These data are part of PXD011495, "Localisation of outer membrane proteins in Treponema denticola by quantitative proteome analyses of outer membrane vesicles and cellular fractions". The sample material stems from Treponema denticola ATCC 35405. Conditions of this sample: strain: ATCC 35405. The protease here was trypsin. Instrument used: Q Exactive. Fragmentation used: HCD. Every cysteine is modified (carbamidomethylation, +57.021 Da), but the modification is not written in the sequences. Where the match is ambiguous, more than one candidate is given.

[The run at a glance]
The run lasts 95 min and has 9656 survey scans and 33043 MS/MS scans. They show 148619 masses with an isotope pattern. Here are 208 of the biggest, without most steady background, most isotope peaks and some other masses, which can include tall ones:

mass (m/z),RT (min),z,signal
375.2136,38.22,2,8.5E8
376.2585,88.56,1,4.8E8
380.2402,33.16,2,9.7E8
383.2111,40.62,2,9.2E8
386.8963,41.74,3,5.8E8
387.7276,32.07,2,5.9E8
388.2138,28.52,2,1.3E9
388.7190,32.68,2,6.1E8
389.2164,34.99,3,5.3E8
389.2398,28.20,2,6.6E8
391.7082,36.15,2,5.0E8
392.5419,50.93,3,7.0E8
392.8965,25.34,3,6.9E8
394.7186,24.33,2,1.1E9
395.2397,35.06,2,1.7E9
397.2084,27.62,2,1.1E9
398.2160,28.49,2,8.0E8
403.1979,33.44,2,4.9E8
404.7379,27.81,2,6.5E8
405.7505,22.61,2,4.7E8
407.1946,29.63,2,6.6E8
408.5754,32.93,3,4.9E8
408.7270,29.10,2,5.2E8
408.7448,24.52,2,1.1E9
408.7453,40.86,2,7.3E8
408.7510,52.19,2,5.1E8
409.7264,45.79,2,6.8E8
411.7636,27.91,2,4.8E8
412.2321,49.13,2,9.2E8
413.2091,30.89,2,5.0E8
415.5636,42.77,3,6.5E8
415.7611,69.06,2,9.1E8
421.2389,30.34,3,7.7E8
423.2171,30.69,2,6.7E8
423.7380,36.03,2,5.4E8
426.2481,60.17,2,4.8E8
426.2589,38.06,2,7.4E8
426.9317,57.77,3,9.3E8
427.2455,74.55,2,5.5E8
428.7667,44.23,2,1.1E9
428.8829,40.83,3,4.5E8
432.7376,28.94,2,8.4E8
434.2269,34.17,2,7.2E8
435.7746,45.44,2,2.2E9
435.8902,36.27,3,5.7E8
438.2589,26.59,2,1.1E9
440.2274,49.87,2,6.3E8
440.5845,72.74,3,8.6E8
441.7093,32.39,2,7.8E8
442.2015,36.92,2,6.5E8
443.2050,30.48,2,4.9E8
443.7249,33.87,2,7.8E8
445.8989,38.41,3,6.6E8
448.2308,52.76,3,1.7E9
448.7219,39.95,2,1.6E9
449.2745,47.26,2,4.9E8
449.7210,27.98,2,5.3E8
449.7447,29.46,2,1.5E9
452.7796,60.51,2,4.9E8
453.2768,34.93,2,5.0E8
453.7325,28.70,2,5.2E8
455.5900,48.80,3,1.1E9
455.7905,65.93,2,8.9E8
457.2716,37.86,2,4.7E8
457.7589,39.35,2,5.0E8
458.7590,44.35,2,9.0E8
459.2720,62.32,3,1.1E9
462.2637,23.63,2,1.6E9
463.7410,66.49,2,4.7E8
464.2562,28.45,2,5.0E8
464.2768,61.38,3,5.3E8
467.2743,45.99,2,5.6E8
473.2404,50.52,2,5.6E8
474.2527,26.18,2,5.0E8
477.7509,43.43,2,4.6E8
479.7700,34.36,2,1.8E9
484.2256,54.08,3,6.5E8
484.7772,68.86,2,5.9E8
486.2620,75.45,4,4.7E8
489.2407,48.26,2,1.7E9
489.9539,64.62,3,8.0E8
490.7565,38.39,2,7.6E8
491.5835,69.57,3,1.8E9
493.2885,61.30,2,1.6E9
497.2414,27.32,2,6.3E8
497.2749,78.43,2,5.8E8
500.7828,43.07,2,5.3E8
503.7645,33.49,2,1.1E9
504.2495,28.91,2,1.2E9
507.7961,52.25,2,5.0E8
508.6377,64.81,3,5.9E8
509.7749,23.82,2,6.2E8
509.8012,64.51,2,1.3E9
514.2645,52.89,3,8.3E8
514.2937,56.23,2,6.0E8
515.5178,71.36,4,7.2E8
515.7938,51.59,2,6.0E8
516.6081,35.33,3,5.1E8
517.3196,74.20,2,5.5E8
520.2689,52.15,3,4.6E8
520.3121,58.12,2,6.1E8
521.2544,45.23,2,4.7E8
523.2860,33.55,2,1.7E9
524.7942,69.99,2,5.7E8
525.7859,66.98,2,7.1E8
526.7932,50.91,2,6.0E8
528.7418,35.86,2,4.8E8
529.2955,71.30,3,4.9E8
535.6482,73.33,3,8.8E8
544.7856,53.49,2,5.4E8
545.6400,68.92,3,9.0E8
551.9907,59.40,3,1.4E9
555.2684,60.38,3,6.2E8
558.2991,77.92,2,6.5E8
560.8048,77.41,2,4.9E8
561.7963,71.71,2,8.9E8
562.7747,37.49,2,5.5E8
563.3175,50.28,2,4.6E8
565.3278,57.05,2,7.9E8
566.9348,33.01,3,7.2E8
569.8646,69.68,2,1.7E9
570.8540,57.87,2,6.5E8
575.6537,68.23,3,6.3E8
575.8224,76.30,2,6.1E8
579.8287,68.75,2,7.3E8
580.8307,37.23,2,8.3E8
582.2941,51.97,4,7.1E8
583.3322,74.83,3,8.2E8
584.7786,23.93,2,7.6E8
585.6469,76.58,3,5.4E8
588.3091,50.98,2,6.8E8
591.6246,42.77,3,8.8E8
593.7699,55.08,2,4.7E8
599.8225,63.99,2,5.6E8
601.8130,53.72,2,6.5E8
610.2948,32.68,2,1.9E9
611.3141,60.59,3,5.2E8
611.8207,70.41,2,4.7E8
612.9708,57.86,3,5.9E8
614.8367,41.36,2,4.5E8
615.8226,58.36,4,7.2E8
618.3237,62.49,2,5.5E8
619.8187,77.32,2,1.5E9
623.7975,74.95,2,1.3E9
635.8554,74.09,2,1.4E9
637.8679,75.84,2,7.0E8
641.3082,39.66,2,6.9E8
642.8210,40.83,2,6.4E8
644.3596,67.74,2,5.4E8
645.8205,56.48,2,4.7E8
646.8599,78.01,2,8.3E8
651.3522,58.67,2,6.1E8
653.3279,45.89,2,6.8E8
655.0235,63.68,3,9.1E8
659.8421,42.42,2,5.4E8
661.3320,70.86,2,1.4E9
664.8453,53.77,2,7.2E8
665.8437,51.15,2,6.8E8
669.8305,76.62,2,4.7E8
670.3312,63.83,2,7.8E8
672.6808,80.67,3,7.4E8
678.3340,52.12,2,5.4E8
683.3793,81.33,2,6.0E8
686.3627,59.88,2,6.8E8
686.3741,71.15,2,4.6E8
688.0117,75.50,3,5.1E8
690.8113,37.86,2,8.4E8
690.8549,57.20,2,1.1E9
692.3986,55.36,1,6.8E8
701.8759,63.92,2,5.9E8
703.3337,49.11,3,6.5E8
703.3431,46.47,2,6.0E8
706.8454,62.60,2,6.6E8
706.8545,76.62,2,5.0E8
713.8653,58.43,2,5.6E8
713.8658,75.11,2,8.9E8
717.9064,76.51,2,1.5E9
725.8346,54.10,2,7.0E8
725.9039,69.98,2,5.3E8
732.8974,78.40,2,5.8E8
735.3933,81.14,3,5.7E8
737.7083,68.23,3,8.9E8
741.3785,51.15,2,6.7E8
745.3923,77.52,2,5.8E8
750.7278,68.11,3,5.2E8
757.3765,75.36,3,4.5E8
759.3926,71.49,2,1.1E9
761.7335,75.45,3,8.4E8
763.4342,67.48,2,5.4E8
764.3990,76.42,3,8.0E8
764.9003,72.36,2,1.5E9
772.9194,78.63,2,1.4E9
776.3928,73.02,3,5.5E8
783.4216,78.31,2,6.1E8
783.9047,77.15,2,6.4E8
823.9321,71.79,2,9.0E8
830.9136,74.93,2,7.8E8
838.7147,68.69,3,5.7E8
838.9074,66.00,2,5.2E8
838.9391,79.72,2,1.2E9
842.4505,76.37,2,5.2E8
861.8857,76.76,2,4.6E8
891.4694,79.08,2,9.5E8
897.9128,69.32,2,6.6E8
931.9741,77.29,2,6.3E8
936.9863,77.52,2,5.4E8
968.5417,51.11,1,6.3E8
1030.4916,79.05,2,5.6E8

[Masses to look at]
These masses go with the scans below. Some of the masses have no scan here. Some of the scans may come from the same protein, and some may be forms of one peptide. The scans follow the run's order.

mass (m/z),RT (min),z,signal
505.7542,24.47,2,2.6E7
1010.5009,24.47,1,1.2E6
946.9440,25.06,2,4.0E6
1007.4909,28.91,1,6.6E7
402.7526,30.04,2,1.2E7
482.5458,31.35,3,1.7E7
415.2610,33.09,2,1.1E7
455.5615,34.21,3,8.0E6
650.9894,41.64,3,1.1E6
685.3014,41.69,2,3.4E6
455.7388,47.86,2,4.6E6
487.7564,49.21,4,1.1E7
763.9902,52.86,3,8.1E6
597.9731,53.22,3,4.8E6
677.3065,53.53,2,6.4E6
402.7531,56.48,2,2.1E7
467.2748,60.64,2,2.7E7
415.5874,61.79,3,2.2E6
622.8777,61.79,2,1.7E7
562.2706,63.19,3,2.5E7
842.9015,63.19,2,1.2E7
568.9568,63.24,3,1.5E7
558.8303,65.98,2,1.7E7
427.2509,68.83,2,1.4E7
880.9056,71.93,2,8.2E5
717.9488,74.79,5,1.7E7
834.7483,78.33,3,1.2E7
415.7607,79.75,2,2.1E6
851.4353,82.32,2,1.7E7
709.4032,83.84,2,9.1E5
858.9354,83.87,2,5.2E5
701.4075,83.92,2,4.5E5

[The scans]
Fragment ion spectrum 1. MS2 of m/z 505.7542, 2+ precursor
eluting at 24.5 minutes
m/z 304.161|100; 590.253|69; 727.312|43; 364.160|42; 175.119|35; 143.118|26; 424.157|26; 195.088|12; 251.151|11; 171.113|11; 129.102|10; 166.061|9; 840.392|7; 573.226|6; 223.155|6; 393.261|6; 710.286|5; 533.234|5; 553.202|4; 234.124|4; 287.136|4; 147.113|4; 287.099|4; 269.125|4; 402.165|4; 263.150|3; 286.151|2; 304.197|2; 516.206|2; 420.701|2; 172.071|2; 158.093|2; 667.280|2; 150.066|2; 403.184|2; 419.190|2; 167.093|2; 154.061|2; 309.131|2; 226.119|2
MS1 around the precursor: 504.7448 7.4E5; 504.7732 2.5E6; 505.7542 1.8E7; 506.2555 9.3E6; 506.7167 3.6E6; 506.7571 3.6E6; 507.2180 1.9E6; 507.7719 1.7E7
Assignments: 175.12 -> y1 +R, 304.16 -> y2 +E, 419.19 -> y3 +D, 533.23 -> y4 +N, 590.25 -> y5 +G, 727.31 -> y6 +H, 364.16 -> y6²⁺, 840.39 -> y7 +I, 420.70 -> y7²⁺, 171.11 -> b2 +GL, 158.09 -> y1-NH3, 286.15 -> y2-H2O, 287.14 -> y2-NH3, 402.17 -> y3-NH3, 516.21 -> y4-NH3, 573.23 -> y5-NH3, 710.29 -> y6-NH3, 143.12 -> a2, 167.09 -> int(HG-CO), 172.07 -> int(GN), 195.09 -> int(HG), 223.16 -> int(IH-CO), 251.15 -> int(IH), 287.10 -> int(GND), 309.13 -> int(HGN), 424.16 -> int(HGND)
Suggested sequence: GLIHGNDER
P(correct): 0.99
Protein: Peptidase, M20/M25/M40 family (TDE_0450, Q73QJ3)

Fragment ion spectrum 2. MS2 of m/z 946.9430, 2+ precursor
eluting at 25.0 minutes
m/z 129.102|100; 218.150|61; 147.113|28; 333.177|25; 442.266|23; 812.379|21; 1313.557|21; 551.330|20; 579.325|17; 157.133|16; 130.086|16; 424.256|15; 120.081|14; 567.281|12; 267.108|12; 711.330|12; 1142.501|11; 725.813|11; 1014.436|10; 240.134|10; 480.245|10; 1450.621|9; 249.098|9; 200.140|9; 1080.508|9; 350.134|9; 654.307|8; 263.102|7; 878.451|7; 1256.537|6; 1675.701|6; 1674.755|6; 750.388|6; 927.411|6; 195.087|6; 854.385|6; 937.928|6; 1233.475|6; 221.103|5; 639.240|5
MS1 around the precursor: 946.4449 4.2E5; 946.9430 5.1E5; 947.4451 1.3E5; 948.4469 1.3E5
Assignments: none
Suggested sequence: none found

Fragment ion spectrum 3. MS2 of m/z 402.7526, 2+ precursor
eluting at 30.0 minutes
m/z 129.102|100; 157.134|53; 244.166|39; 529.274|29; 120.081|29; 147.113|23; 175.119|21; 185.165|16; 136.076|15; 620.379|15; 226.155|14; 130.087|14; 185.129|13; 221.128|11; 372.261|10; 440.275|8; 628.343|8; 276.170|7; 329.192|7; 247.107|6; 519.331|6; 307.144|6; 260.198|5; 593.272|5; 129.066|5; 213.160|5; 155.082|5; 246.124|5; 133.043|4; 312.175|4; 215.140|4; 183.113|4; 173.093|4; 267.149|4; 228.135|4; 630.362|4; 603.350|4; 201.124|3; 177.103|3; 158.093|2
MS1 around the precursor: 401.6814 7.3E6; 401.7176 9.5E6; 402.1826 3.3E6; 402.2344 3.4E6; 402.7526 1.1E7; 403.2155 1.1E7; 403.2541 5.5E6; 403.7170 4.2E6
Assignments: 147.11 -> y1 +K, 244.17 -> y2 +P, 372.26 -> y3 +K, 519.33 -> y4 +F, 620.38 -> y5 +T, 185.13 -> b2 +AL, 129.10 -> y1-H2O, 130.09 -> y1-NH3, 226.16 -> y2-H2O, 603.35 -> y5-NH3, 157.13 -> a2, 120.08 -> F immonium
Suggested sequence: ALTFKPK
P(correct): 0.95
Protein: Peptidase, M20/M25/M40 family (TDE_0450, Q73QJ3)

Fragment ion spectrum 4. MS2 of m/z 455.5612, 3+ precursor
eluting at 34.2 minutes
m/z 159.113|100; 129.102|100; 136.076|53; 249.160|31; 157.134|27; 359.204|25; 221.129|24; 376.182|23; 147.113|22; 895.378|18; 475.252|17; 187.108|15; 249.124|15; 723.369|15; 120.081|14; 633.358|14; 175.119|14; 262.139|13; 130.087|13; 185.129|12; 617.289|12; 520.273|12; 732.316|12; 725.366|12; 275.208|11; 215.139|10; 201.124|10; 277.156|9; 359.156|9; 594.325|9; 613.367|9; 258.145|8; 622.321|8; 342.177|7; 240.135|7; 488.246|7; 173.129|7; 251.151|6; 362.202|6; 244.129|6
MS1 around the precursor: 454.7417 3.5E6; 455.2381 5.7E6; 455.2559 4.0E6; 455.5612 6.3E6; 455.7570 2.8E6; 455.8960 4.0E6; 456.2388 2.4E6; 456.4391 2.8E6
Assignments: 175.12 -> y1 +R, 359.20 -> y3 +PS, 488.25 -> y4 +E, 617.29 -> y5 +E, 732.32 -> y6 +D, 895.38 -> y7 +Y, 633.36 -> b5, 342.18 -> y3-NH3, 215.14 -> a2, 520.27 -> int(EVKY), 136.08 -> Y immonium
Suggested sequence: IEVKYDEEPSR
P(correct): 0.99
Protein: Peptidase, M20/M25/M40 family (TDE_0450, Q73QJ3)

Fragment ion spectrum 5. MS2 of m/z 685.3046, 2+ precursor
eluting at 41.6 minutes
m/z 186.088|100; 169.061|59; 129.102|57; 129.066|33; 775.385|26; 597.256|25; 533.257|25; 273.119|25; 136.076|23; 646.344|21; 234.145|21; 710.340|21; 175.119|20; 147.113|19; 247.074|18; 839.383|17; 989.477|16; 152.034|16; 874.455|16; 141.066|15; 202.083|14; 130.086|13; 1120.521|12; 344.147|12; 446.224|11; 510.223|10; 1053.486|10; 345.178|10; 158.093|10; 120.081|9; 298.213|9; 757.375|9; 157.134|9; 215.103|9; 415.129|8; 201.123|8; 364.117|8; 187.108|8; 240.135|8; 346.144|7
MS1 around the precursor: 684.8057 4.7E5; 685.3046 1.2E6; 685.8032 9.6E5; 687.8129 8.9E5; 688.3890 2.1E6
Assignments: 147.11 -> y1 +K, 234.15 -> y2 +S, 510.22 -> y4 +M(ox)E, 597.26 -> y5 +S, 710.34 -> y6 +L, 839.38 -> y7 +E, 1053.49 -> y9 +DV, 186.09 -> b2 +GQ, 129.10 -> y1-H2O, 130.09 -> y1-NH3, 345.18 -> y3-H2O, 446.22 -> y4-CH4SO, 533.26 -> y5-CH4SO, 646.34 -> y6-CH4SO, 775.39 -> y7-CH4SO, 874.46 -> y8-CH4SO, 989.48 -> y9-CH4SO, 1120.52 -> y10-CH4SO, 169.06 -> b2-NH3, 415.13 -> b4-NH3, 158.09 -> a2, 187.11 -> int(DV-CO), 201.12 -> int(LS), 215.10 -> int(DV), 247.07 -> int(MD), 344.15 -> int(DVE), 346.14 -> int(MDV), 364.12 -> int(SM(ox)E)
Suggested sequence: GQMDVELSM(ox)ESK
P(correct): 0.99
Protein: Peptidase, M20/M25/M40 family (TDE_0450, Q73QJ3)

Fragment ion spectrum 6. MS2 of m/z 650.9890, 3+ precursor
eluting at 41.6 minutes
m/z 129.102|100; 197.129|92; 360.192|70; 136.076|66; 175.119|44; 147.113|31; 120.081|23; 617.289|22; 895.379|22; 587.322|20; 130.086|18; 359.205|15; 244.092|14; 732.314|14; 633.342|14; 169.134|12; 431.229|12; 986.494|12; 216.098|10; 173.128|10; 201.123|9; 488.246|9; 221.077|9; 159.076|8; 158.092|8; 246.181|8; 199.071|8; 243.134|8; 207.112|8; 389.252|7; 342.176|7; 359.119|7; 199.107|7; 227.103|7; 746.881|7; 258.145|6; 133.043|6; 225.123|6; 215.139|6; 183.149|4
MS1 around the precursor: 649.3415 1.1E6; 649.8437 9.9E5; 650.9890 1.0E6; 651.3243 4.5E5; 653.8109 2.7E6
Assignments: 175.12 -> y1 +R, 359.21 -> y3 +PS, 488.25 -> y4 +E, 617.29 -> y5 +E, 732.31 -> y6 +D, 895.38 -> y7 +Y, 746.88 -> y12²⁺, 244.09 -> b2 +NE, 359.12 -> b3 +D, 158.09 -> y1-NH3, 342.18 -> y3-NH3, 216.10 -> a2, 136.08 -> Y immonium
Suggested sequence: NEDVKIEVKYDEEPSR isolated at M+1
P(correct): 0.99
Protein: Peptidase, M20/M25/M40 family (TDE_0450, Q73QJ3)

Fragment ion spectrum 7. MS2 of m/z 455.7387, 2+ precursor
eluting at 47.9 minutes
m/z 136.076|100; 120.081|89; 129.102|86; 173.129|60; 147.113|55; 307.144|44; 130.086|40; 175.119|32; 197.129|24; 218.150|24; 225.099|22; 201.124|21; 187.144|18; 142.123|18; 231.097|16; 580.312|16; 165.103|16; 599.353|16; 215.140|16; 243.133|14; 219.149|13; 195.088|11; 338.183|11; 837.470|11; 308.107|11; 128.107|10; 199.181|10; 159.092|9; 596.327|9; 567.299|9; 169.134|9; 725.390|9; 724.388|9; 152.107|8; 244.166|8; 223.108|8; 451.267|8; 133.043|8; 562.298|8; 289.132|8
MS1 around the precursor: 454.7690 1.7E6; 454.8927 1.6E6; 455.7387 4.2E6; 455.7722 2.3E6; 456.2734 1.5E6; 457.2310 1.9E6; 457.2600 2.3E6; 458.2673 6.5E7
Assignments: 147.11 -> y1 +K, 307.14 -> y2 +C, 567.30 -> y4 +IF, 215.14 -> b2 +LT, 129.10 -> y1-H2O, 130.09 -> y1-NH3, 289.13 -> y2-H2O, 197.13 -> b2-H2O, 187.14 -> a2, 120.08 -> F immonium, 133.04 -> C(cam) immonium
Suggested sequence: LTEIFCK
P(correct): 0.98
Protein: Uncharacterized protein (TDE_2505, Q73JV6)

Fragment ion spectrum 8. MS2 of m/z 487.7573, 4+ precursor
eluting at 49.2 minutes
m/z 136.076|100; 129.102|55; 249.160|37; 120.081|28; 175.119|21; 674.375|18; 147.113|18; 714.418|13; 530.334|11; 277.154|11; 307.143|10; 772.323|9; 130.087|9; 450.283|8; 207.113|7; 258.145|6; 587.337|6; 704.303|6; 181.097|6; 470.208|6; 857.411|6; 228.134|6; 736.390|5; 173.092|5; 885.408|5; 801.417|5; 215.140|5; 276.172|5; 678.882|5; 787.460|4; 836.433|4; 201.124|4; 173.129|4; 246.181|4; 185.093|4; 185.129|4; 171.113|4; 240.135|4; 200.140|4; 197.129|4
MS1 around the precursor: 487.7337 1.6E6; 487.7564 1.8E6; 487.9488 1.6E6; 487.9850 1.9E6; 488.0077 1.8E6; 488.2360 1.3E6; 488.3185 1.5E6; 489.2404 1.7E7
Assignments: 175.12 -> y1 +R, 450.28 -> y3 +FK, 587.34 -> y4 +H, 674.38 -> y5 +S, 787.46 -> y6 +I, 678.88 -> y11²⁺, 736.39 -> y12²⁺ +D, 836.43 -> y14²⁺ +AE, 277.15 -> b2 +YL, 249.16 -> a2, 173.13 -> int(IS-CO), 185.13 -> int(LA), 200.14 -> int(NI-CO), 201.12 -> int(IS), 228.13 -> int(NI), 276.17 -> int(FK), 120.08 -> F immonium, 136.08 -> Y immonium
Suggested sequence: YLAEDGRENIISHFKR
P(correct): 0.99
Protein: Peptidase, M20/M25/M40 family (TDE_0450, Q73QJ3)

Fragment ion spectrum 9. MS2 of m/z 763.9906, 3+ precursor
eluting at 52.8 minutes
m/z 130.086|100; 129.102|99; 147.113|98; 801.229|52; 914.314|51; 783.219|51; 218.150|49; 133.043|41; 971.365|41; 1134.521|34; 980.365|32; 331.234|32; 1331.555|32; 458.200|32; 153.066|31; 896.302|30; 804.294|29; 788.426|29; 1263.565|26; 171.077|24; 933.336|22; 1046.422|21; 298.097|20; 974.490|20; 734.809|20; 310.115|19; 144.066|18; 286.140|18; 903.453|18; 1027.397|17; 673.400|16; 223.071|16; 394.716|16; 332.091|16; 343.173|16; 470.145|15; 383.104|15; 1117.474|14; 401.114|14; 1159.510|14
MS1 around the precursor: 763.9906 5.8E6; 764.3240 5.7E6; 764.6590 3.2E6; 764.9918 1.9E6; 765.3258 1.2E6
Assignments: none
Suggested sequence: unknown

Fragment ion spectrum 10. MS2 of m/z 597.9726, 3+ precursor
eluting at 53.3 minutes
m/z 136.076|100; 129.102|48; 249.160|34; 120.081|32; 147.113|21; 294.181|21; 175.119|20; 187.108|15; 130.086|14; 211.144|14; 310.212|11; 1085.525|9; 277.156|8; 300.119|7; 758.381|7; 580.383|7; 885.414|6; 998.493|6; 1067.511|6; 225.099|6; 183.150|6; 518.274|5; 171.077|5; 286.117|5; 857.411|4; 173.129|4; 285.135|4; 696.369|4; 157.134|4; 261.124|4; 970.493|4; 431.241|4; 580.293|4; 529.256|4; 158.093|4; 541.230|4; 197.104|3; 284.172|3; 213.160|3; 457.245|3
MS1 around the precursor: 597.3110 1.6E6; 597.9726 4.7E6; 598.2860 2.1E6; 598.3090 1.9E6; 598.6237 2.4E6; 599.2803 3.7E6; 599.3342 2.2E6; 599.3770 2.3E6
Compared with scan 8, the neutral mass is about 156.10 Da lighter. The peaks in common include that scan's b2. Shifted by that mass, divided by the ion's charge: that scan's y3 to 294.18 (y2 here), y4 to 431.24 (y3 here), y5 to 518.27 (y4 here), y14²⁺ to 758.38 (y13²⁺ here).
Assignments: 147.11 -> y1 +K, 294.18 -> y2 +F, 431.24 -> y3 +H, 518.27 -> y4 +S, 758.38 -> y13²⁺, 277.16 -> b2 +YL, 129.10 -> y1-H2O, 130.09 -> y1-NH3, 970.49 -> y8-NH3, 249.16 -> a2, 197.10 -> int(SH-CO), 225.10 -> int(SH), 285.14 -> int(HF), 120.08 -> F immonium, 136.08 -> Y immonium
Suggested sequence: YLAEDGRENIISHFK
P(correct): 0.90
Protein: Peptidase, M20/M25/M40 family (TDE_0450, Q73QJ3)

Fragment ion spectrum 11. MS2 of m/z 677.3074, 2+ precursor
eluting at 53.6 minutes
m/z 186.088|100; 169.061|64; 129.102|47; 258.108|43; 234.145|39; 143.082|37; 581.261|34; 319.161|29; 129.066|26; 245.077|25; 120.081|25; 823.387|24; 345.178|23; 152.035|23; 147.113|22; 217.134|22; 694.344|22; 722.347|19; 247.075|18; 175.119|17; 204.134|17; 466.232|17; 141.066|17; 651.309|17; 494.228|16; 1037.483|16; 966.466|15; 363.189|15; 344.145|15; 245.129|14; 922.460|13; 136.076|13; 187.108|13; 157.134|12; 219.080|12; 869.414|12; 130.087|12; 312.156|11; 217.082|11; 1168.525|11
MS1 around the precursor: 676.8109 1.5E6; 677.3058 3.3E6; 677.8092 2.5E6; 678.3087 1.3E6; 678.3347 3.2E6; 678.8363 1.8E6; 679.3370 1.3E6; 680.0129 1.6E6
Compared with scan 5, this peptide measures about 15.99 Da lighter. Shared peaks include that scan's b2, y1 and y2. Shifted by that mass: that scan's y4 to 494.23, y5 to 581.26, y6 to 694.34, y7 to 823.39, y9 to 1037.48.
Assignments: 147.11 -> y1 +K, 234.15 -> y2 +S, 363.19 -> y3 +E, 494.23 -> y4 +M, 581.26 -> y5 +S, 694.34 -> y6 +L, 823.39 -> y7 +E, 922.46 -> y8 +V, 1037.48 -> y9 +D, 1168.53 -> y10 +M, 186.09 -> b2 +GQ, 129.10 -> y1-H2O, 130.09 -> y1-NH3, 345.18 -> y3-H2O, 169.06 -> b2-NH3, 217.08 -> int(ES), 219.08 -> int(SM), 247.08 -> int(MD), 344.15 -> int(DVE)
Suggested sequence: GQMDVELSMESK
P(correct): 0.99
Protein: Peptidase, M20/M25/M40 family (TDE_0450, Q73QJ3)

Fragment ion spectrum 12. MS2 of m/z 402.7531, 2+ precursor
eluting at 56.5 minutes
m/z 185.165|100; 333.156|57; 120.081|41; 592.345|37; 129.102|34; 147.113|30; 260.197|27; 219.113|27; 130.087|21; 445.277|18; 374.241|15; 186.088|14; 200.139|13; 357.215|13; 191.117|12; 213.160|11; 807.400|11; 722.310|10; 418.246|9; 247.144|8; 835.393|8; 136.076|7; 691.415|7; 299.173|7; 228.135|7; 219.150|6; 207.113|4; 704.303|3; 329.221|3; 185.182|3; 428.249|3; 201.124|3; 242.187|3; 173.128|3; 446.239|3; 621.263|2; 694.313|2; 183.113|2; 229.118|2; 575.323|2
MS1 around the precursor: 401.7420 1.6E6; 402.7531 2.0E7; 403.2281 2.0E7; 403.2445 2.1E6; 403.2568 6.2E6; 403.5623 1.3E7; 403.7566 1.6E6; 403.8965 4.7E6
Assignments: 147.11 -> y1 +K, 260.20 -> y2 +L, 374.24 -> y3 +N, 445.28 -> y4 +A, 592.35 -> y5 +F, 691.42 -> y6 +V, 213.16 -> b2 +LV, 129.10 -> y1-H2O, 130.09 -> y1-NH3, 242.19 -> y2-H2O, 357.22 -> y3-NH3, 428.25 -> y4-NH3, 575.32 -> y5-NH3, 185.17 -> a2, 186.09 -> int(AN), 191.12 -> int(FA-CO), 200.14 -> int(NL-CO), 219.11 -> int(FA), 219.15 -> int(VF-CO), 228.14 -> int(NL), 247.14 -> int(VF), 299.17 -> int(ANL), 333.16 -> int(FAN), 446.24 -> int(FANL), 120.08 -> F immonium
Suggested sequence: LVFANLK
P(correct): 0.99
Protein: Peptidase, M20/M25/M40 family (TDE_0450, Q73QJ3)

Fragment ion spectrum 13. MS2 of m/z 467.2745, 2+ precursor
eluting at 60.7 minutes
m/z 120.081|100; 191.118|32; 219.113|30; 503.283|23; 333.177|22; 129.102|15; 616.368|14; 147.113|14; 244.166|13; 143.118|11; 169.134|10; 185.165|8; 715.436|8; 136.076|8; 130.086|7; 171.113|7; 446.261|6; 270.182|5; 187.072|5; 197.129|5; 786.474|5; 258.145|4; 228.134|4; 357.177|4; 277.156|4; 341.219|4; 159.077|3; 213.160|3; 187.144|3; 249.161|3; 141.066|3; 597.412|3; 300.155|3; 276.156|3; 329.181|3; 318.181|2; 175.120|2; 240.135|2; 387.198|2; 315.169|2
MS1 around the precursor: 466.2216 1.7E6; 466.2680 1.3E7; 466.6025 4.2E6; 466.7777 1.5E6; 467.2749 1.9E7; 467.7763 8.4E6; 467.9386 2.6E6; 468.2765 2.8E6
Assignments: 147.11 -> y1 +K, 276.16 -> y2 +E, 333.18 -> y3 +G, 446.26 -> y4 +I, 503.28 -> y5 +G, 616.37 -> y6 +I, 715.44 -> y7 +V, 786.47 -> y8 +A, 219.11 -> b2 +FA, 318.18 -> b3 +V, 129.10 -> y1-H2O, 130.09 -> y1-NH3, 258.15 -> y2-H2O, 315.17 -> y3-H2O, 191.12 -> a2, 143.12 -> int(AV-CO), 159.08 -> int(GE-CO), 171.11 -> int(AV), 185.17 -> int(VI-CO), 187.07 -> int(GE), 213.16 -> int(VI), 228.13 -> int(GIG), 270.18 -> int(VIG), 300.16 -> int(IGE), 341.22 -> int(AVIG), 357.18 -> int(GIGE), 120.08 -> F immonium
Suggested sequence: FAVIGIGEK
P(correct): 0.99
Protein: Peptidase, M20/M25/M40 family (TDE_0450, Q73QJ3)

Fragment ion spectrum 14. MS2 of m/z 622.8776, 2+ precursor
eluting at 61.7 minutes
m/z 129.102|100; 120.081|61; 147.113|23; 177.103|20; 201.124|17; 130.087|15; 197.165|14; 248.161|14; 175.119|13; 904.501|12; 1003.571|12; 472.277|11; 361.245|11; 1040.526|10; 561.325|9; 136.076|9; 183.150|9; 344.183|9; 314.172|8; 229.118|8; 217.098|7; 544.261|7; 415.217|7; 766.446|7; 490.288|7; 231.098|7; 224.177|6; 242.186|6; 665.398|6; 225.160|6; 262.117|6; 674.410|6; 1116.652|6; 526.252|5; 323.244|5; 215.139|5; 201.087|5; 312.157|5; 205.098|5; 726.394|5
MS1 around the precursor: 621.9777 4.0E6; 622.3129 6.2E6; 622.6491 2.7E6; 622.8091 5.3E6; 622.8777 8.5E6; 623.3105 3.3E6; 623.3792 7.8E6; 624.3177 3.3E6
Assignments: 147.11 -> y1 +K, 248.16 -> y2 +T, 361.25 -> y3 +L, 490.29 -> y4 +E, 561.33 -> y5 +A, 674.41 -> y6 +L, 904.50 -> y8 +TE, 1003.57 -> y9 +V, 1116.65 -> y10 +L, 242.19 -> b2 +KL, 129.10 -> y1-H2O, 130.09 -> y1-NH3, 472.28 -> y4-H2O, 224.18 -> b2-H2O, 225.16 -> b2-NH3, 323.24 -> b3-H2O, 314.17 -> int(ELA), 344.18 -> int(TEL), 415.22 -> int(TELA)
Suggested sequence: KLVTELAELTK
P(correct): 0.99
Protein: Uncharacterized protein (TDE_0605, Q73Q39)
Likely co-fragmented peptide: GFGGCTYTILR/2 at m/z 622.81, with 175.12 -> y1, 205.10 -> b2, 262.12 -> b3, 665.40 -> y5, 766.45 -> y6, 1040.53 -> y9

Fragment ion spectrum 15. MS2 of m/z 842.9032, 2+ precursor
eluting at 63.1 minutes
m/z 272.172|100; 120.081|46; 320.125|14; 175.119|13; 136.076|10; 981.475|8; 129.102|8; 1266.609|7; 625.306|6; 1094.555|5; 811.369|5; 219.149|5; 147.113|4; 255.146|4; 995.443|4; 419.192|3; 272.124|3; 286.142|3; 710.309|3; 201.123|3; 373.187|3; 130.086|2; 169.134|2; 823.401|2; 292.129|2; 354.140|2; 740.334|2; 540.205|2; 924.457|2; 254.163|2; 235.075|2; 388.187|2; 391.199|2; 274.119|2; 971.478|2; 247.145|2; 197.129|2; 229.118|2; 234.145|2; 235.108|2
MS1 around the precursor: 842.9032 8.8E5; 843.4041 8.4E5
Assignments: 175.12 -> y1 +R, 272.17 -> y2 +P, 625.31 -> y5 +THD, 740.33 -> y6 +D, 811.37 -> y7 +A, 924.46 -> y8 +L, 981.48 -> y9 +G, 1094.56 -> y10 +L, 1266.61 -> y12 +GD, 320.13 -> b3 +GDF, 419.19 -> b4 +V, 254.16 -> y2-H2O, 255.15 -> y2-NH3, 292.13 -> a3, 391.20 -> a4, 201.12 -> int(DL-CO), 219.15 -> int(FV-CO), 229.12 -> int(DL), 247.15 -> int(FV), 272.12 -> int(VGD), 286.14 -> int(GDL), 354.14 -> int(DTH), 120.08 -> F immonium
Suggested sequence: GDFVGDLGLADTHDPR
P(correct): 0.99
Protein: Uncharacterized protein (TDE_0605, Q73Q39)

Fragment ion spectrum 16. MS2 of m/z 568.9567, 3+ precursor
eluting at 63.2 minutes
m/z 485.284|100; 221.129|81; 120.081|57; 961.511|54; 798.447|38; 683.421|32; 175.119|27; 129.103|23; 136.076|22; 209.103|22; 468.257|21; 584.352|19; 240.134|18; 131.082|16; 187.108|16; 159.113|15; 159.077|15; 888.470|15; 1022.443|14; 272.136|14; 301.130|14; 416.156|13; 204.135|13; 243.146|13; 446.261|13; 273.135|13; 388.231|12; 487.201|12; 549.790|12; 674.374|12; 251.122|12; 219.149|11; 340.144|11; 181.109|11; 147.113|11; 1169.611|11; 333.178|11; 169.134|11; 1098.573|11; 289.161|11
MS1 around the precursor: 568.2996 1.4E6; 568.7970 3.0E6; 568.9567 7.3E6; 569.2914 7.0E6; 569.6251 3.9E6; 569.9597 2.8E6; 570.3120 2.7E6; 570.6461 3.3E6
Assignments: 175.12 -> y1 +R, 289.16 -> y2 +N, 388.23 -> y3 +V, 485.28 -> y4 +P, 243.15 -> y4²⁺, 584.35 -> y5 +V, 683.42 -> y6 +V, 798.45 -> y7 +D, 961.51 -> y8 +Y, 1098.57 -> y9 +H, 549.79 -> y9²⁺, 1169.61 -> y10 +A, 159.08 -> b2 +AS, 1022.44 -> b9, 272.14 -> y2-NH3, 468.26 -> y4-NH3, 240.13 -> b3-H2O, 131.08 -> a2, 159.11 -> int(SV-CO), 181.11 -> int(AH-CO), 187.11 -> int(SV), 209.10 -> int(AH), 273.14 -> int(HY-CO), 301.13 -> int(HY), 340.14 -> int(MAH), 416.16 -> int(HYD), 120.08 -> F immonium, 136.08 -> Y immonium
Suggested sequence: ASVFMAHYDVVPVNR
P(correct): 0.99
Protein: Peptidase, M20/M25/M40 family (TDE_0450, Q73QJ3)

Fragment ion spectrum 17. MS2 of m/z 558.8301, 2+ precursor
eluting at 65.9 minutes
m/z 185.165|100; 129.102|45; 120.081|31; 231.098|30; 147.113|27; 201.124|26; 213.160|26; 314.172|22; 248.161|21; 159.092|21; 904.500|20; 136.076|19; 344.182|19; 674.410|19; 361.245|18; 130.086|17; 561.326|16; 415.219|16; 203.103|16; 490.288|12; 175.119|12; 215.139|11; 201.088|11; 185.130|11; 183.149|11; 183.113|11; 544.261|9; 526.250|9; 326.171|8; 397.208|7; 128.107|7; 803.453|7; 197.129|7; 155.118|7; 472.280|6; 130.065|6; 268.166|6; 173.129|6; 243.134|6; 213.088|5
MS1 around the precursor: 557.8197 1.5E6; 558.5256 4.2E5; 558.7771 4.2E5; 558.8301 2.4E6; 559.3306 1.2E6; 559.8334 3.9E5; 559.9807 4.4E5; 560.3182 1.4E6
Relative to scan 14, the neutral mass is about 128.10 Da lighter. The peaks in common include scan 14's y1, y2, y3, y4, y5, y6 and y8.
Assignments: 147.11 -> y1 +K, 248.16 -> y2 +T, 361.25 -> y3 +L, 490.29 -> y4 +E, 561.33 -> y5 +A, 674.41 -> y6 +L, 803.45 -> y7 +E, 904.50 -> y8 +T, 213.16 -> b2 +LV, 129.10 -> y1-H2O, 130.09 -> y1-NH3, 472.28 -> y4-H2O, 185.17 -> a2, 173.13 -> int(VT-CO), 183.11 -> int(VT-H2O), 185.13 -> int(LA), 197.13 -> int(LT-H2O), 201.09 -> int(AE), 201.12 -> int(VT), 203.10 -> int(TE-CO), 213.09 -> int(TE-H2O), 215.14 -> int(LT), 231.10 -> int(TE), 243.13 -> int(EL), 314.17 -> int(ELA), 326.17 -> int(TEL-H2O), 344.18 -> int(TEL), 415.22 -> int(TELA)
Suggested sequence: LVTELAELTK
P(correct): 0.99
Protein: Uncharacterized protein (TDE_0605, Q73Q39)

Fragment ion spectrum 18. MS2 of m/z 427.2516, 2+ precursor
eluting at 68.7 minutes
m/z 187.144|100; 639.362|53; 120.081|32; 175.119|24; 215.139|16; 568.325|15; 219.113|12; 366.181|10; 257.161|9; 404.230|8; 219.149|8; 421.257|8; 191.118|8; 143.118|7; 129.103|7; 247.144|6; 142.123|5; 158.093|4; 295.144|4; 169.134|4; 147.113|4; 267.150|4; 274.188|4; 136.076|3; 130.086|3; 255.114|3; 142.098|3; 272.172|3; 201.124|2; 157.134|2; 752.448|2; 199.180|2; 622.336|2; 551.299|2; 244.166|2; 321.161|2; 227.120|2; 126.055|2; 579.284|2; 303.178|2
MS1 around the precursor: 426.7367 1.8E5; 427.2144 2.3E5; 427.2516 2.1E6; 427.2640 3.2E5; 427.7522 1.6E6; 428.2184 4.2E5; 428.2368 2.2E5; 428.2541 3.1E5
Assignments: 175.12 -> y1 +R, 274.19 -> y2 +V, 421.26 -> y3 +F, 568.33 -> y4 +F, 639.36 -> y5 +A, 752.45 -> y6 +L, 215.14 -> b2 +TL, 158.09 -> y1-NH3, 257.16 -> y2-NH3, 404.23 -> y3-NH3, 551.30 -> y4-NH3, 622.34 -> y5-NH3, 187.14 -> a2, 191.12 -> int(AF-CO), 219.11 -> int(AF), 219.15 -> int(FV-CO), 247.14 -> int(FV), 267.15 -> int(FF-CO), 295.14 -> int(FF), 366.18 -> int(AFF), 120.08 -> F immonium
Suggested sequence: TLAFFVR
P(correct): 0.99
Protein: Peptidase, M20/M25/M40 family (TDE_0450, Q73QJ3)

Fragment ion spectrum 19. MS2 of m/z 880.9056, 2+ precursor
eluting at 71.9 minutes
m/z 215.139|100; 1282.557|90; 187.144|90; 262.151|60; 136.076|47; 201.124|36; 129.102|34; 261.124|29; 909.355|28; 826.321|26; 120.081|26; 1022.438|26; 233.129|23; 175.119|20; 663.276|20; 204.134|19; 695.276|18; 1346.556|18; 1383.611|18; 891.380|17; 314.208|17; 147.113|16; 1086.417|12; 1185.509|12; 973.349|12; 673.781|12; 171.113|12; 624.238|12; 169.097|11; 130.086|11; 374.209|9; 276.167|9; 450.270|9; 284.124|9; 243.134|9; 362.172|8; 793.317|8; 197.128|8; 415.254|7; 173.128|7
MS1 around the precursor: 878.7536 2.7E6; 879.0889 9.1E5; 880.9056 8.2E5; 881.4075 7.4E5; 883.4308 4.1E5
Assignments: 175.12 -> y1 +R, 262.15 -> y2 +S, 624.24 -> y5 +CSD, 695.28 -> y6 +A, 826.32 -> y7 +M, 973.35 -> y8 +M(ox), 1346.56 -> y11 +PYL, 673.78 -> y11²⁺, 215.14 -> b2 +TL, 314.21 -> b3 +V, 415.25 -> b4 +T, 909.36 -> y8-CH4SO, 1022.44 -> y9-CH4SO, 1185.51 -> y10-CH4SO, 1282.56 -> y11-CH4SO, 1383.61 -> y12-CH4SO, 197.13 -> b2-H2O, 187.14 -> a2, 173.13 -> int(VT-CO), 201.12 -> int(VT), 233.13 -> int(PY-CO), 261.12 -> int(PY), 362.17 -> int(TPY), 374.21 -> int(PYL), 136.08 -> Y immonium
Suggested sequence: TLVTPYLM(ox)MACSDSR
P(correct): 0.98
Protein: Peptidase, M20/M25/M40 family (TDE_0450, Q73QJ3)

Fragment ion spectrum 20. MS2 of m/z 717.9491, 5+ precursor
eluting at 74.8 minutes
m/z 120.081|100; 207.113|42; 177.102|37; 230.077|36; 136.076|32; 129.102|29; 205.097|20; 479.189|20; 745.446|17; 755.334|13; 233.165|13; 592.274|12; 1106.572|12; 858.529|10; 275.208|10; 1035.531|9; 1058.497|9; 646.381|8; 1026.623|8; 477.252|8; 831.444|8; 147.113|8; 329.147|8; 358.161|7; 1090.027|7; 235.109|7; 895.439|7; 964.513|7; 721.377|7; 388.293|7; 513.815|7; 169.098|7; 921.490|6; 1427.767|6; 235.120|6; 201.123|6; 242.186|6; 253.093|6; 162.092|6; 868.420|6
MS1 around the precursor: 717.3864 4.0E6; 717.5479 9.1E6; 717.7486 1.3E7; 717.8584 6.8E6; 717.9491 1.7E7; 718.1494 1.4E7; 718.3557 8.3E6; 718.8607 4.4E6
Assignments: 147.11 -> y1 +K, 275.21 -> y2 +K, 388.29 -> y3 +L, 646.38 -> y5 +EE, 745.45 -> y6 +V, 858.53 -> y7 +I, 1026.62 -> y9 +PA, 513.82 -> y9²⁺, 1427.77 -> y13, 831.44 -> y15²⁺ +PH, 1090.03 -> y20²⁺, 205.10 -> b2 +GF, 895.44 -> b8, 1058.50 -> b9 +Y, 129.10 -> y1-H2O, 177.10 -> a2, 169.10 -> int(PA), 201.12 -> int(LS), 207.11 -> int(SF-CO), 235.11 -> int(SF), 235.12 -> int(PH), 242.19 -> int(LK), 253.09 -> int(HD), 358.16 -> int(VEE), 479.19 -> int(PEHD), 592.27 -> int(PEHDI), 755.33 -> int(PEHDIY), 120.08 -> F immonium, 136.08 -> Y immonium
Suggested sequence: GFVPEHDIYLSFSGDEEPHGPSCPAIVEELKK isolated at M+2
P(correct): 0.90
Protein: Peptidase, M20/M25/M40 family (TDE_0450, Q73QJ3)

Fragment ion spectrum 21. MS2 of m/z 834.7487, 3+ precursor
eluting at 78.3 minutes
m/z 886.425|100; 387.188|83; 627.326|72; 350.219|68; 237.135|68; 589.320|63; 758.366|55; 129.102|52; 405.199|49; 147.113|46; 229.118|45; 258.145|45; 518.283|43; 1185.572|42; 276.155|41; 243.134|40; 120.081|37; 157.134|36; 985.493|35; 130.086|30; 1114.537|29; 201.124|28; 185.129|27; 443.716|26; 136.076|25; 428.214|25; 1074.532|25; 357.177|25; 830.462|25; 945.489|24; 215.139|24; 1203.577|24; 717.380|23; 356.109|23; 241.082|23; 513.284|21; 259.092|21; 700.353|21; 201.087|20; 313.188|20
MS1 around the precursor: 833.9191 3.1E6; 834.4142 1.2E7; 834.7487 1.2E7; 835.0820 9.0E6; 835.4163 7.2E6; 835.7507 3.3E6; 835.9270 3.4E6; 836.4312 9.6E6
Assignments: 147.11 -> y1 +K, 276.16 -> y2 +E, 405.20 -> y3 +E, 518.28 -> y4 +I, 589.32 -> y5 +A, 717.38 -> y6 +Q, 830.46 -> y7 +L, 945.49 -> y8 +D, 1074.53 -> y9 +E, 1203.58 -> y10 +E, 237.14 -> b2 +VH, 350.22 -> b3 +L, 513.28 -> b4 +Y, 627.33 -> b5 +N, 758.37 -> b6 +M, 886.43 -> b7 +Q, 443.72 -> b7²⁺, 985.49 -> b8 +V, 1114.54 -> b9 +E, 1185.57 -> b10 +A, 129.10 -> y1-H2O, 130.09 -> y1-NH3, 258.15 -> y2-H2O, 387.19 -> y3-H2O, 700.35 -> y6-NH3, 157.13 -> int(AL-CO), 185.13 -> int(AL), 201.09 -> int(EA), 201.12 -> int(VE-CO), 215.14 -> int(LE-CO), 229.12 -> int(VE), 241.08 -> int(EE-H2O), 243.13 -> int(LE), 259.09 -> int(EE), 313.19 -> int(LQA), 357.18 -> int(QVE), 428.21 -> int(QVEA), 136.08 -> Y immonium
Suggested sequence: VHLYNMQVEALEEDLQAIEEK isolated at M+1
P(correct): 0.99
Protein: Uncharacterized protein (TDE_0605, Q73Q39)

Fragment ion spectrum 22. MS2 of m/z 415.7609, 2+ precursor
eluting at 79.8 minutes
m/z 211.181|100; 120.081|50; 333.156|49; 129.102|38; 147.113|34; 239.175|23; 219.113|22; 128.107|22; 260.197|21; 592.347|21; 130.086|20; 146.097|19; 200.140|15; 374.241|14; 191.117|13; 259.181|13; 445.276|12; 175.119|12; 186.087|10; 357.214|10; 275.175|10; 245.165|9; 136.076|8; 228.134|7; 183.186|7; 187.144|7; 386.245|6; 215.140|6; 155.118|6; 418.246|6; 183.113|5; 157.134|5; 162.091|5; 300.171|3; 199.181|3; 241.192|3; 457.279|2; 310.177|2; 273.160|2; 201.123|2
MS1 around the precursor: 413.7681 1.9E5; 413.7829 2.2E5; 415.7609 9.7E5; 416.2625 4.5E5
Relative to scan 12, this peptide measures about 26.02 Da heavier. Shared peaks include that scan's y1, y2, y3, y4 and y5. Moved by the same mass: scan 12's b2 to 239.18.
Assignments: 147.11 -> y1 +K, 260.20 -> y2 +L, 374.24 -> y3 +N, 445.28 -> y4 +A, 592.35 -> y5 +F, 239.18 -> b2 +(+26)-LV, 386.25 -> b3 +F, 457.28 -> b4 +A, 129.10 -> y1-H2O, 130.09 -> y1-NH3, 357.21 -> y3-NH3, 211.18 -> a2, 186.09 -> int(AN), 191.12 -> int(FA-CO), 200.14 -> int(NL-CO), 219.11 -> int(FA), 228.13 -> int(NL), 333.16 -> int(FAN), 120.08 -> F immonium
Suggested sequence: (+26)-LVFANLK
P(correct): 0.85
Protein: Peptidase, M20/M25/M40 family (TDE_0450, Q73QJ3)

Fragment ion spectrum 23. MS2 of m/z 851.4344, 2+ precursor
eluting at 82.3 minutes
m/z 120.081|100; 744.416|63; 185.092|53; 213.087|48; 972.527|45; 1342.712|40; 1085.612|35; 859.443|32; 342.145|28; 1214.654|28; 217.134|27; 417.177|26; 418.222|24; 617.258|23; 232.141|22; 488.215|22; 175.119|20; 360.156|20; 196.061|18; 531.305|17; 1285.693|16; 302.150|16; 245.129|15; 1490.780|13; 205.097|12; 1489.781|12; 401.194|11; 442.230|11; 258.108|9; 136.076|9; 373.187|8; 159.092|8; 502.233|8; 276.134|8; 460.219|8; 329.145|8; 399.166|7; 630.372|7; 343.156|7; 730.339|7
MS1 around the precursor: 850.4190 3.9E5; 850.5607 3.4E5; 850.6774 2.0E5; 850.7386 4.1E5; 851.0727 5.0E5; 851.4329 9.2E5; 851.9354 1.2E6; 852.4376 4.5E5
Assignments: 175.12 -> y1 +R, 232.14 -> y2 +G, 418.22 -> y3 +W, 531.31 -> y4 +L, 630.37 -> y5 +V, 744.42 -> y6 +N, 859.44 -> y7 +D, 972.53 -> y8 +I, 1085.61 -> y9 +I, 1214.65 -> y10 +E, 1285.69 -> y11 +A, 1342.71 -> y12 +G, 1489.78 -> y13 +F, 213.09 -> b2 +DP, 360.16 -> b3 +F, 417.18 -> b4 +G, 488.22 -> b5 +A, 617.26 -> b6 +E, 730.34 -> b7 +I, 401.19 -> y3-NH3, 342.15 -> b3-H2O, 399.17 -> b4-H2O, 185.09 -> a2, 460.22 -> a5, 205.10 -> int(FG), 217.13 -> int(PF-CO), 245.13 -> int(PF), 258.11 -> int(GAE), 276.13 -> int(FGA), 302.15 -> int(PFG), 329.15 -> int(DNV), 373.19 -> int(PFGA), 442.23 -> int(IDNV), 502.23 -> int(PFGAE), 120.08 -> F immonium, 159.09 -> W immonium, 1490.78 -> y13 13C
Suggested sequence: DPFGAEIIDNVLWGR
P(correct): 0.99
Protein: Peptidase, M20/M25/M40 family (TDE_0450, Q73QJ3)

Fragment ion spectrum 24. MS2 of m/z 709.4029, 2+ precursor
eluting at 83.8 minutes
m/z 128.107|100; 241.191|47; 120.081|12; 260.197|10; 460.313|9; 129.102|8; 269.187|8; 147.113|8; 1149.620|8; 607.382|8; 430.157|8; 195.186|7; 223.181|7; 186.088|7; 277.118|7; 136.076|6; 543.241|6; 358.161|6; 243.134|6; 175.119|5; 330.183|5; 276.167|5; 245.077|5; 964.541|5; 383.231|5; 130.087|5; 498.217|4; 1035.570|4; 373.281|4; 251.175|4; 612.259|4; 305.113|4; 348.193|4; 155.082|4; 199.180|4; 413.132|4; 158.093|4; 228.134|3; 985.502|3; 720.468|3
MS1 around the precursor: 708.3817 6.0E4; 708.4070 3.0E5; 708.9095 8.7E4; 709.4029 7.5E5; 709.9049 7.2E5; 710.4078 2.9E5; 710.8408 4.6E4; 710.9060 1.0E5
Assignments: 147.11 -> y1 +K, 260.20 -> y2 +L, 373.28 -> y3 +I, 460.31 -> y4 +S, 607.38 -> y5 +F, 720.47 -> y6 +L, 964.54 -> y8 +DE, 1035.57 -> y9 +A, 1149.62 -> y10 +N, 269.19 -> b2 +(ac)-LI, 383.23 -> b3 +N, 129.10 -> y1-H2O, 130.09 -> y1-NH3, 251.18 -> b2-H2O, 128.11 -> a1, 241.19 -> a2, 158.09 -> int(NA-CO), 186.09 -> int(NA), 228.13 -> int(IN), 243.13 -> int(EL), 245.08 -> int(DE), 330.18 -> int(LFS-H2O), 348.19 -> int(LFS), 358.16 -> int(DEL), 430.16 -> int(NADE), 120.08 -> F immonium
Suggested sequence: (ac)-LINADELFSILK
P(correct): 0.85
Protein: Uncharacterized protein (TDE_0605, Q73Q39)

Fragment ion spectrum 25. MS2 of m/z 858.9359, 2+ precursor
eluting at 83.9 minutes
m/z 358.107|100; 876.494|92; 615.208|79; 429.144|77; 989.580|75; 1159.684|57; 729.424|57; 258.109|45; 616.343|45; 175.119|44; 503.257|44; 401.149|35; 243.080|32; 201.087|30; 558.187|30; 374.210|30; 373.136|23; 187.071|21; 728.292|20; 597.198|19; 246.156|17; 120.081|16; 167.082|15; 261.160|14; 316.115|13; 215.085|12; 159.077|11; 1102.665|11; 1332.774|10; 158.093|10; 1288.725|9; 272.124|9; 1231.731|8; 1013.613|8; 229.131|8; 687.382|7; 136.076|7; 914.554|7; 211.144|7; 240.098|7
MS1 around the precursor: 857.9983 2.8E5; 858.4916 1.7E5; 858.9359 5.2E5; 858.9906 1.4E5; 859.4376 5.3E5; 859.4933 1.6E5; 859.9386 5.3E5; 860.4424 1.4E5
Assignments: 175.12 -> y1 +R, 246.16 -> y2 +A, 503.26 -> y4 +EQ, 616.34 -> y5 +I, 729.42 -> y6 +L, 876.49 -> y7 +F, 989.58 -> y8 +L, 1102.67 -> y9 +L, 1159.68 -> y10 +G, 1288.73 -> y11 +E, 243.08 -> b2 +(pyro)-QM, 358.11 -> b3 +D, 429.14 -> b4 +A, 558.19 -> b5 +E, 615.21 -> b6 +G, 728.29 -> b7 +L, 158.09 -> y1-NH3, 229.13 -> y2-NH3, 597.20 -> b6-H2O, 215.09 -> a2, 401.15 -> a4, 159.08 -> int(DA-CO), 187.07 -> int(DA), 201.09 -> int(AE), 240.10 -> int(EQ-H2O), 258.11 -> int(EQ), 261.16 -> int(LF), 316.12 -> int(DAE), 373.14 -> int(DAEG), 120.08 -> F immonium
Suggested sequence: (pyro)-QMDAEGLLFLIEQAR
P(correct): 0.99
Protein: Uncharacterized protein (TDE_0605, Q73Q39)

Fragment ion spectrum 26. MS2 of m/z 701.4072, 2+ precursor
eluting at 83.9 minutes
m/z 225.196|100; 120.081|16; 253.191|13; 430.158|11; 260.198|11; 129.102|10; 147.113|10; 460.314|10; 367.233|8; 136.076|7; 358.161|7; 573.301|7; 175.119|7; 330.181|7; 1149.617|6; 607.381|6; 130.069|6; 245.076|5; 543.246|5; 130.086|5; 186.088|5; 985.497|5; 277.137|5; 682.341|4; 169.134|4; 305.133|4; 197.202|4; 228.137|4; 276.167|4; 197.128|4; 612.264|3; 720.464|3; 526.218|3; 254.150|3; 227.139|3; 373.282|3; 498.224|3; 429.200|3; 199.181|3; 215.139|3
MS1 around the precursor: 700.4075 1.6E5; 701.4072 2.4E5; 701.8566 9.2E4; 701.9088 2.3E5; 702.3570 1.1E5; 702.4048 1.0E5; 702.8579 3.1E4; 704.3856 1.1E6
Compared with scan 24, the neutral mass is about 15.99 Da lighter. The peaks in common include scan 24's y1, y2, y3, y4, y5, y6 and y10. Shifted by that mass: that scan's b2 to 253.19, b3 to 367.23.
Assignments: 147.11 -> y1 +K, 260.20 -> y2 +L, 373.28 -> y3 +I, 460.31 -> y4 +S, 607.38 -> y5 +F, 720.46 -> y6 +L, 1149.62 -> y10, 253.19 -> b2 +(+26)-LI, 367.23 -> b3 +N, 682.34 -> b6 +ADE, 129.10 -> y1-H2O, 130.09 -> y1-NH3, 225.20 -> a2, 186.09 -> int(NA), 245.08 -> int(DE), 358.16 -> int(DEL), 429.20 -> int(ADEL), 430.16 -> int(NADE), 120.08 -> F immonium
Suggested sequence: (+26)-LINADELFSILK
P(correct): 0.90
Protein: Uncharacterized protein (TDE_0605, Q73Q39)

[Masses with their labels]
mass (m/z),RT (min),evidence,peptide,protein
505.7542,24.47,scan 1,GLIHGNDER,"Peptidase, M20/M25/M40 family (Q73QJ3)"
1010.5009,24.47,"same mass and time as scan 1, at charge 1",GLIHGNDER,"Peptidase, M20/M25/M40 family (Q73QJ3)"
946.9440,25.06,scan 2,unknown,-
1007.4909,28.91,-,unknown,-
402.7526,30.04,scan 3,ALTFKPK,"Peptidase, M20/M25/M40 family (Q73QJ3)"
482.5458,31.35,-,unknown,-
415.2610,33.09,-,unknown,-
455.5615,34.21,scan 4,IEVKYDEEPSR,"Peptidase, M20/M25/M40 family (Q73QJ3)"
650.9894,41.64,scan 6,NEDVKIEVKYDEEPSR isolated at M+1,"Peptidase, M20/M25/M40 family (Q73QJ3)"
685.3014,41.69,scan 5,GQMDVELSM(ox)ESK,"Peptidase, M20/M25/M40 family (Q73QJ3)"
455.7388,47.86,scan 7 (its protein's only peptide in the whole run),LTEIFCK,Uncharacterized protein (Q73JV6) (rests on one peptide)
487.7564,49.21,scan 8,YLAEDGRENIISHFKR,"Peptidase, M20/M25/M40 family (Q73QJ3)"
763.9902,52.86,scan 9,unknown,-
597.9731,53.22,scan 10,YLAEDGRENIISHFK,"Peptidase, M20/M25/M40 family (Q73QJ3)"
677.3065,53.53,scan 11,GQMDVELSMESK,"Peptidase, M20/M25/M40 family (Q73QJ3)"
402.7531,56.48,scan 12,LVFANLK,"Peptidase, M20/M25/M40 family (Q73QJ3)"
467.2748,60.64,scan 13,FAVIGIGEK,"Peptidase, M20/M25/M40 family (Q73QJ3)"
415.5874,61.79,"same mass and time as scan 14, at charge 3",KLVTELAELTK,Uncharacterized protein (Q73Q39)
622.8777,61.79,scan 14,KLVTELAELTK,Uncharacterized protein (Q73Q39)
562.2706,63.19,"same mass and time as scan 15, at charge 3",GDFVGDLGLADTHDPR,Uncharacterized protein (Q73Q39)
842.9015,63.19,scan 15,GDFVGDLGLADTHDPR,Uncharacterized protein (Q73Q39)
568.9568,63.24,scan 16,ASVFMAHYDVVPVNR,"Peptidase, M20/M25/M40 family (Q73QJ3)"
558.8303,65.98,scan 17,LVTELAELTK,Uncharacterized protein (Q73Q39)
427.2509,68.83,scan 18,TLAFFVR,"Peptidase, M20/M25/M40 family (Q73QJ3)"
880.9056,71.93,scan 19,TLVTPYLM(ox)MACSDSR,"Peptidase, M20/M25/M40 family (Q73QJ3)"
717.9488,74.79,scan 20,GFVPEHDIYLSFSGDEEPHGPSCPAIVEELKK isolated at M+2,"Peptidase, M20/M25/M40 family (Q73QJ3)"
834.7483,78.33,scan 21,VHLYNMQVEALEEDLQAIEEK isolated at M+1,Uncharacterized protein (Q73Q39)
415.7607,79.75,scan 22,(+26)-LVFANLK,"Peptidase, M20/M25/M40 family (Q73QJ3)"
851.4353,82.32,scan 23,DPFGAEIIDNVLWGR,"Peptidase, M20/M25/M40 family (Q73QJ3)"
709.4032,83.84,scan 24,(ac)-LINADELFSILK,Uncharacterized protein (Q73Q39)
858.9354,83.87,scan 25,(pyro)-QMDAEGLLFLIEQAR,Uncharacterized protein (Q73Q39)
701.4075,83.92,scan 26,(+26)-LINADELFSILK,Uncharacterized protein (Q73Q39)

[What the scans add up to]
- Scans 1, 3, 4, 5, 6, 8, 10, 11, 12, 13, 16, 18, 19, 20, 22 and 23: 14 peptides of Peptidase, M20/M25/M40 family (TDE_0450, Q73QJ3). These scans cover residues 21-27, 110-124, 130-144, 167-198, 225-245, 298-304, 355-370, 374-389, 412-426, 449-457 and 466-472 of its 477 residues.
- Scans 14, 15, 17, 21, 24, 25 and 26: 6 peptides of Uncharacterized protein (TDE_0605, Q73Q39). These scans cover residues 45-91, 128-139 and 163-178 of its 194 residues.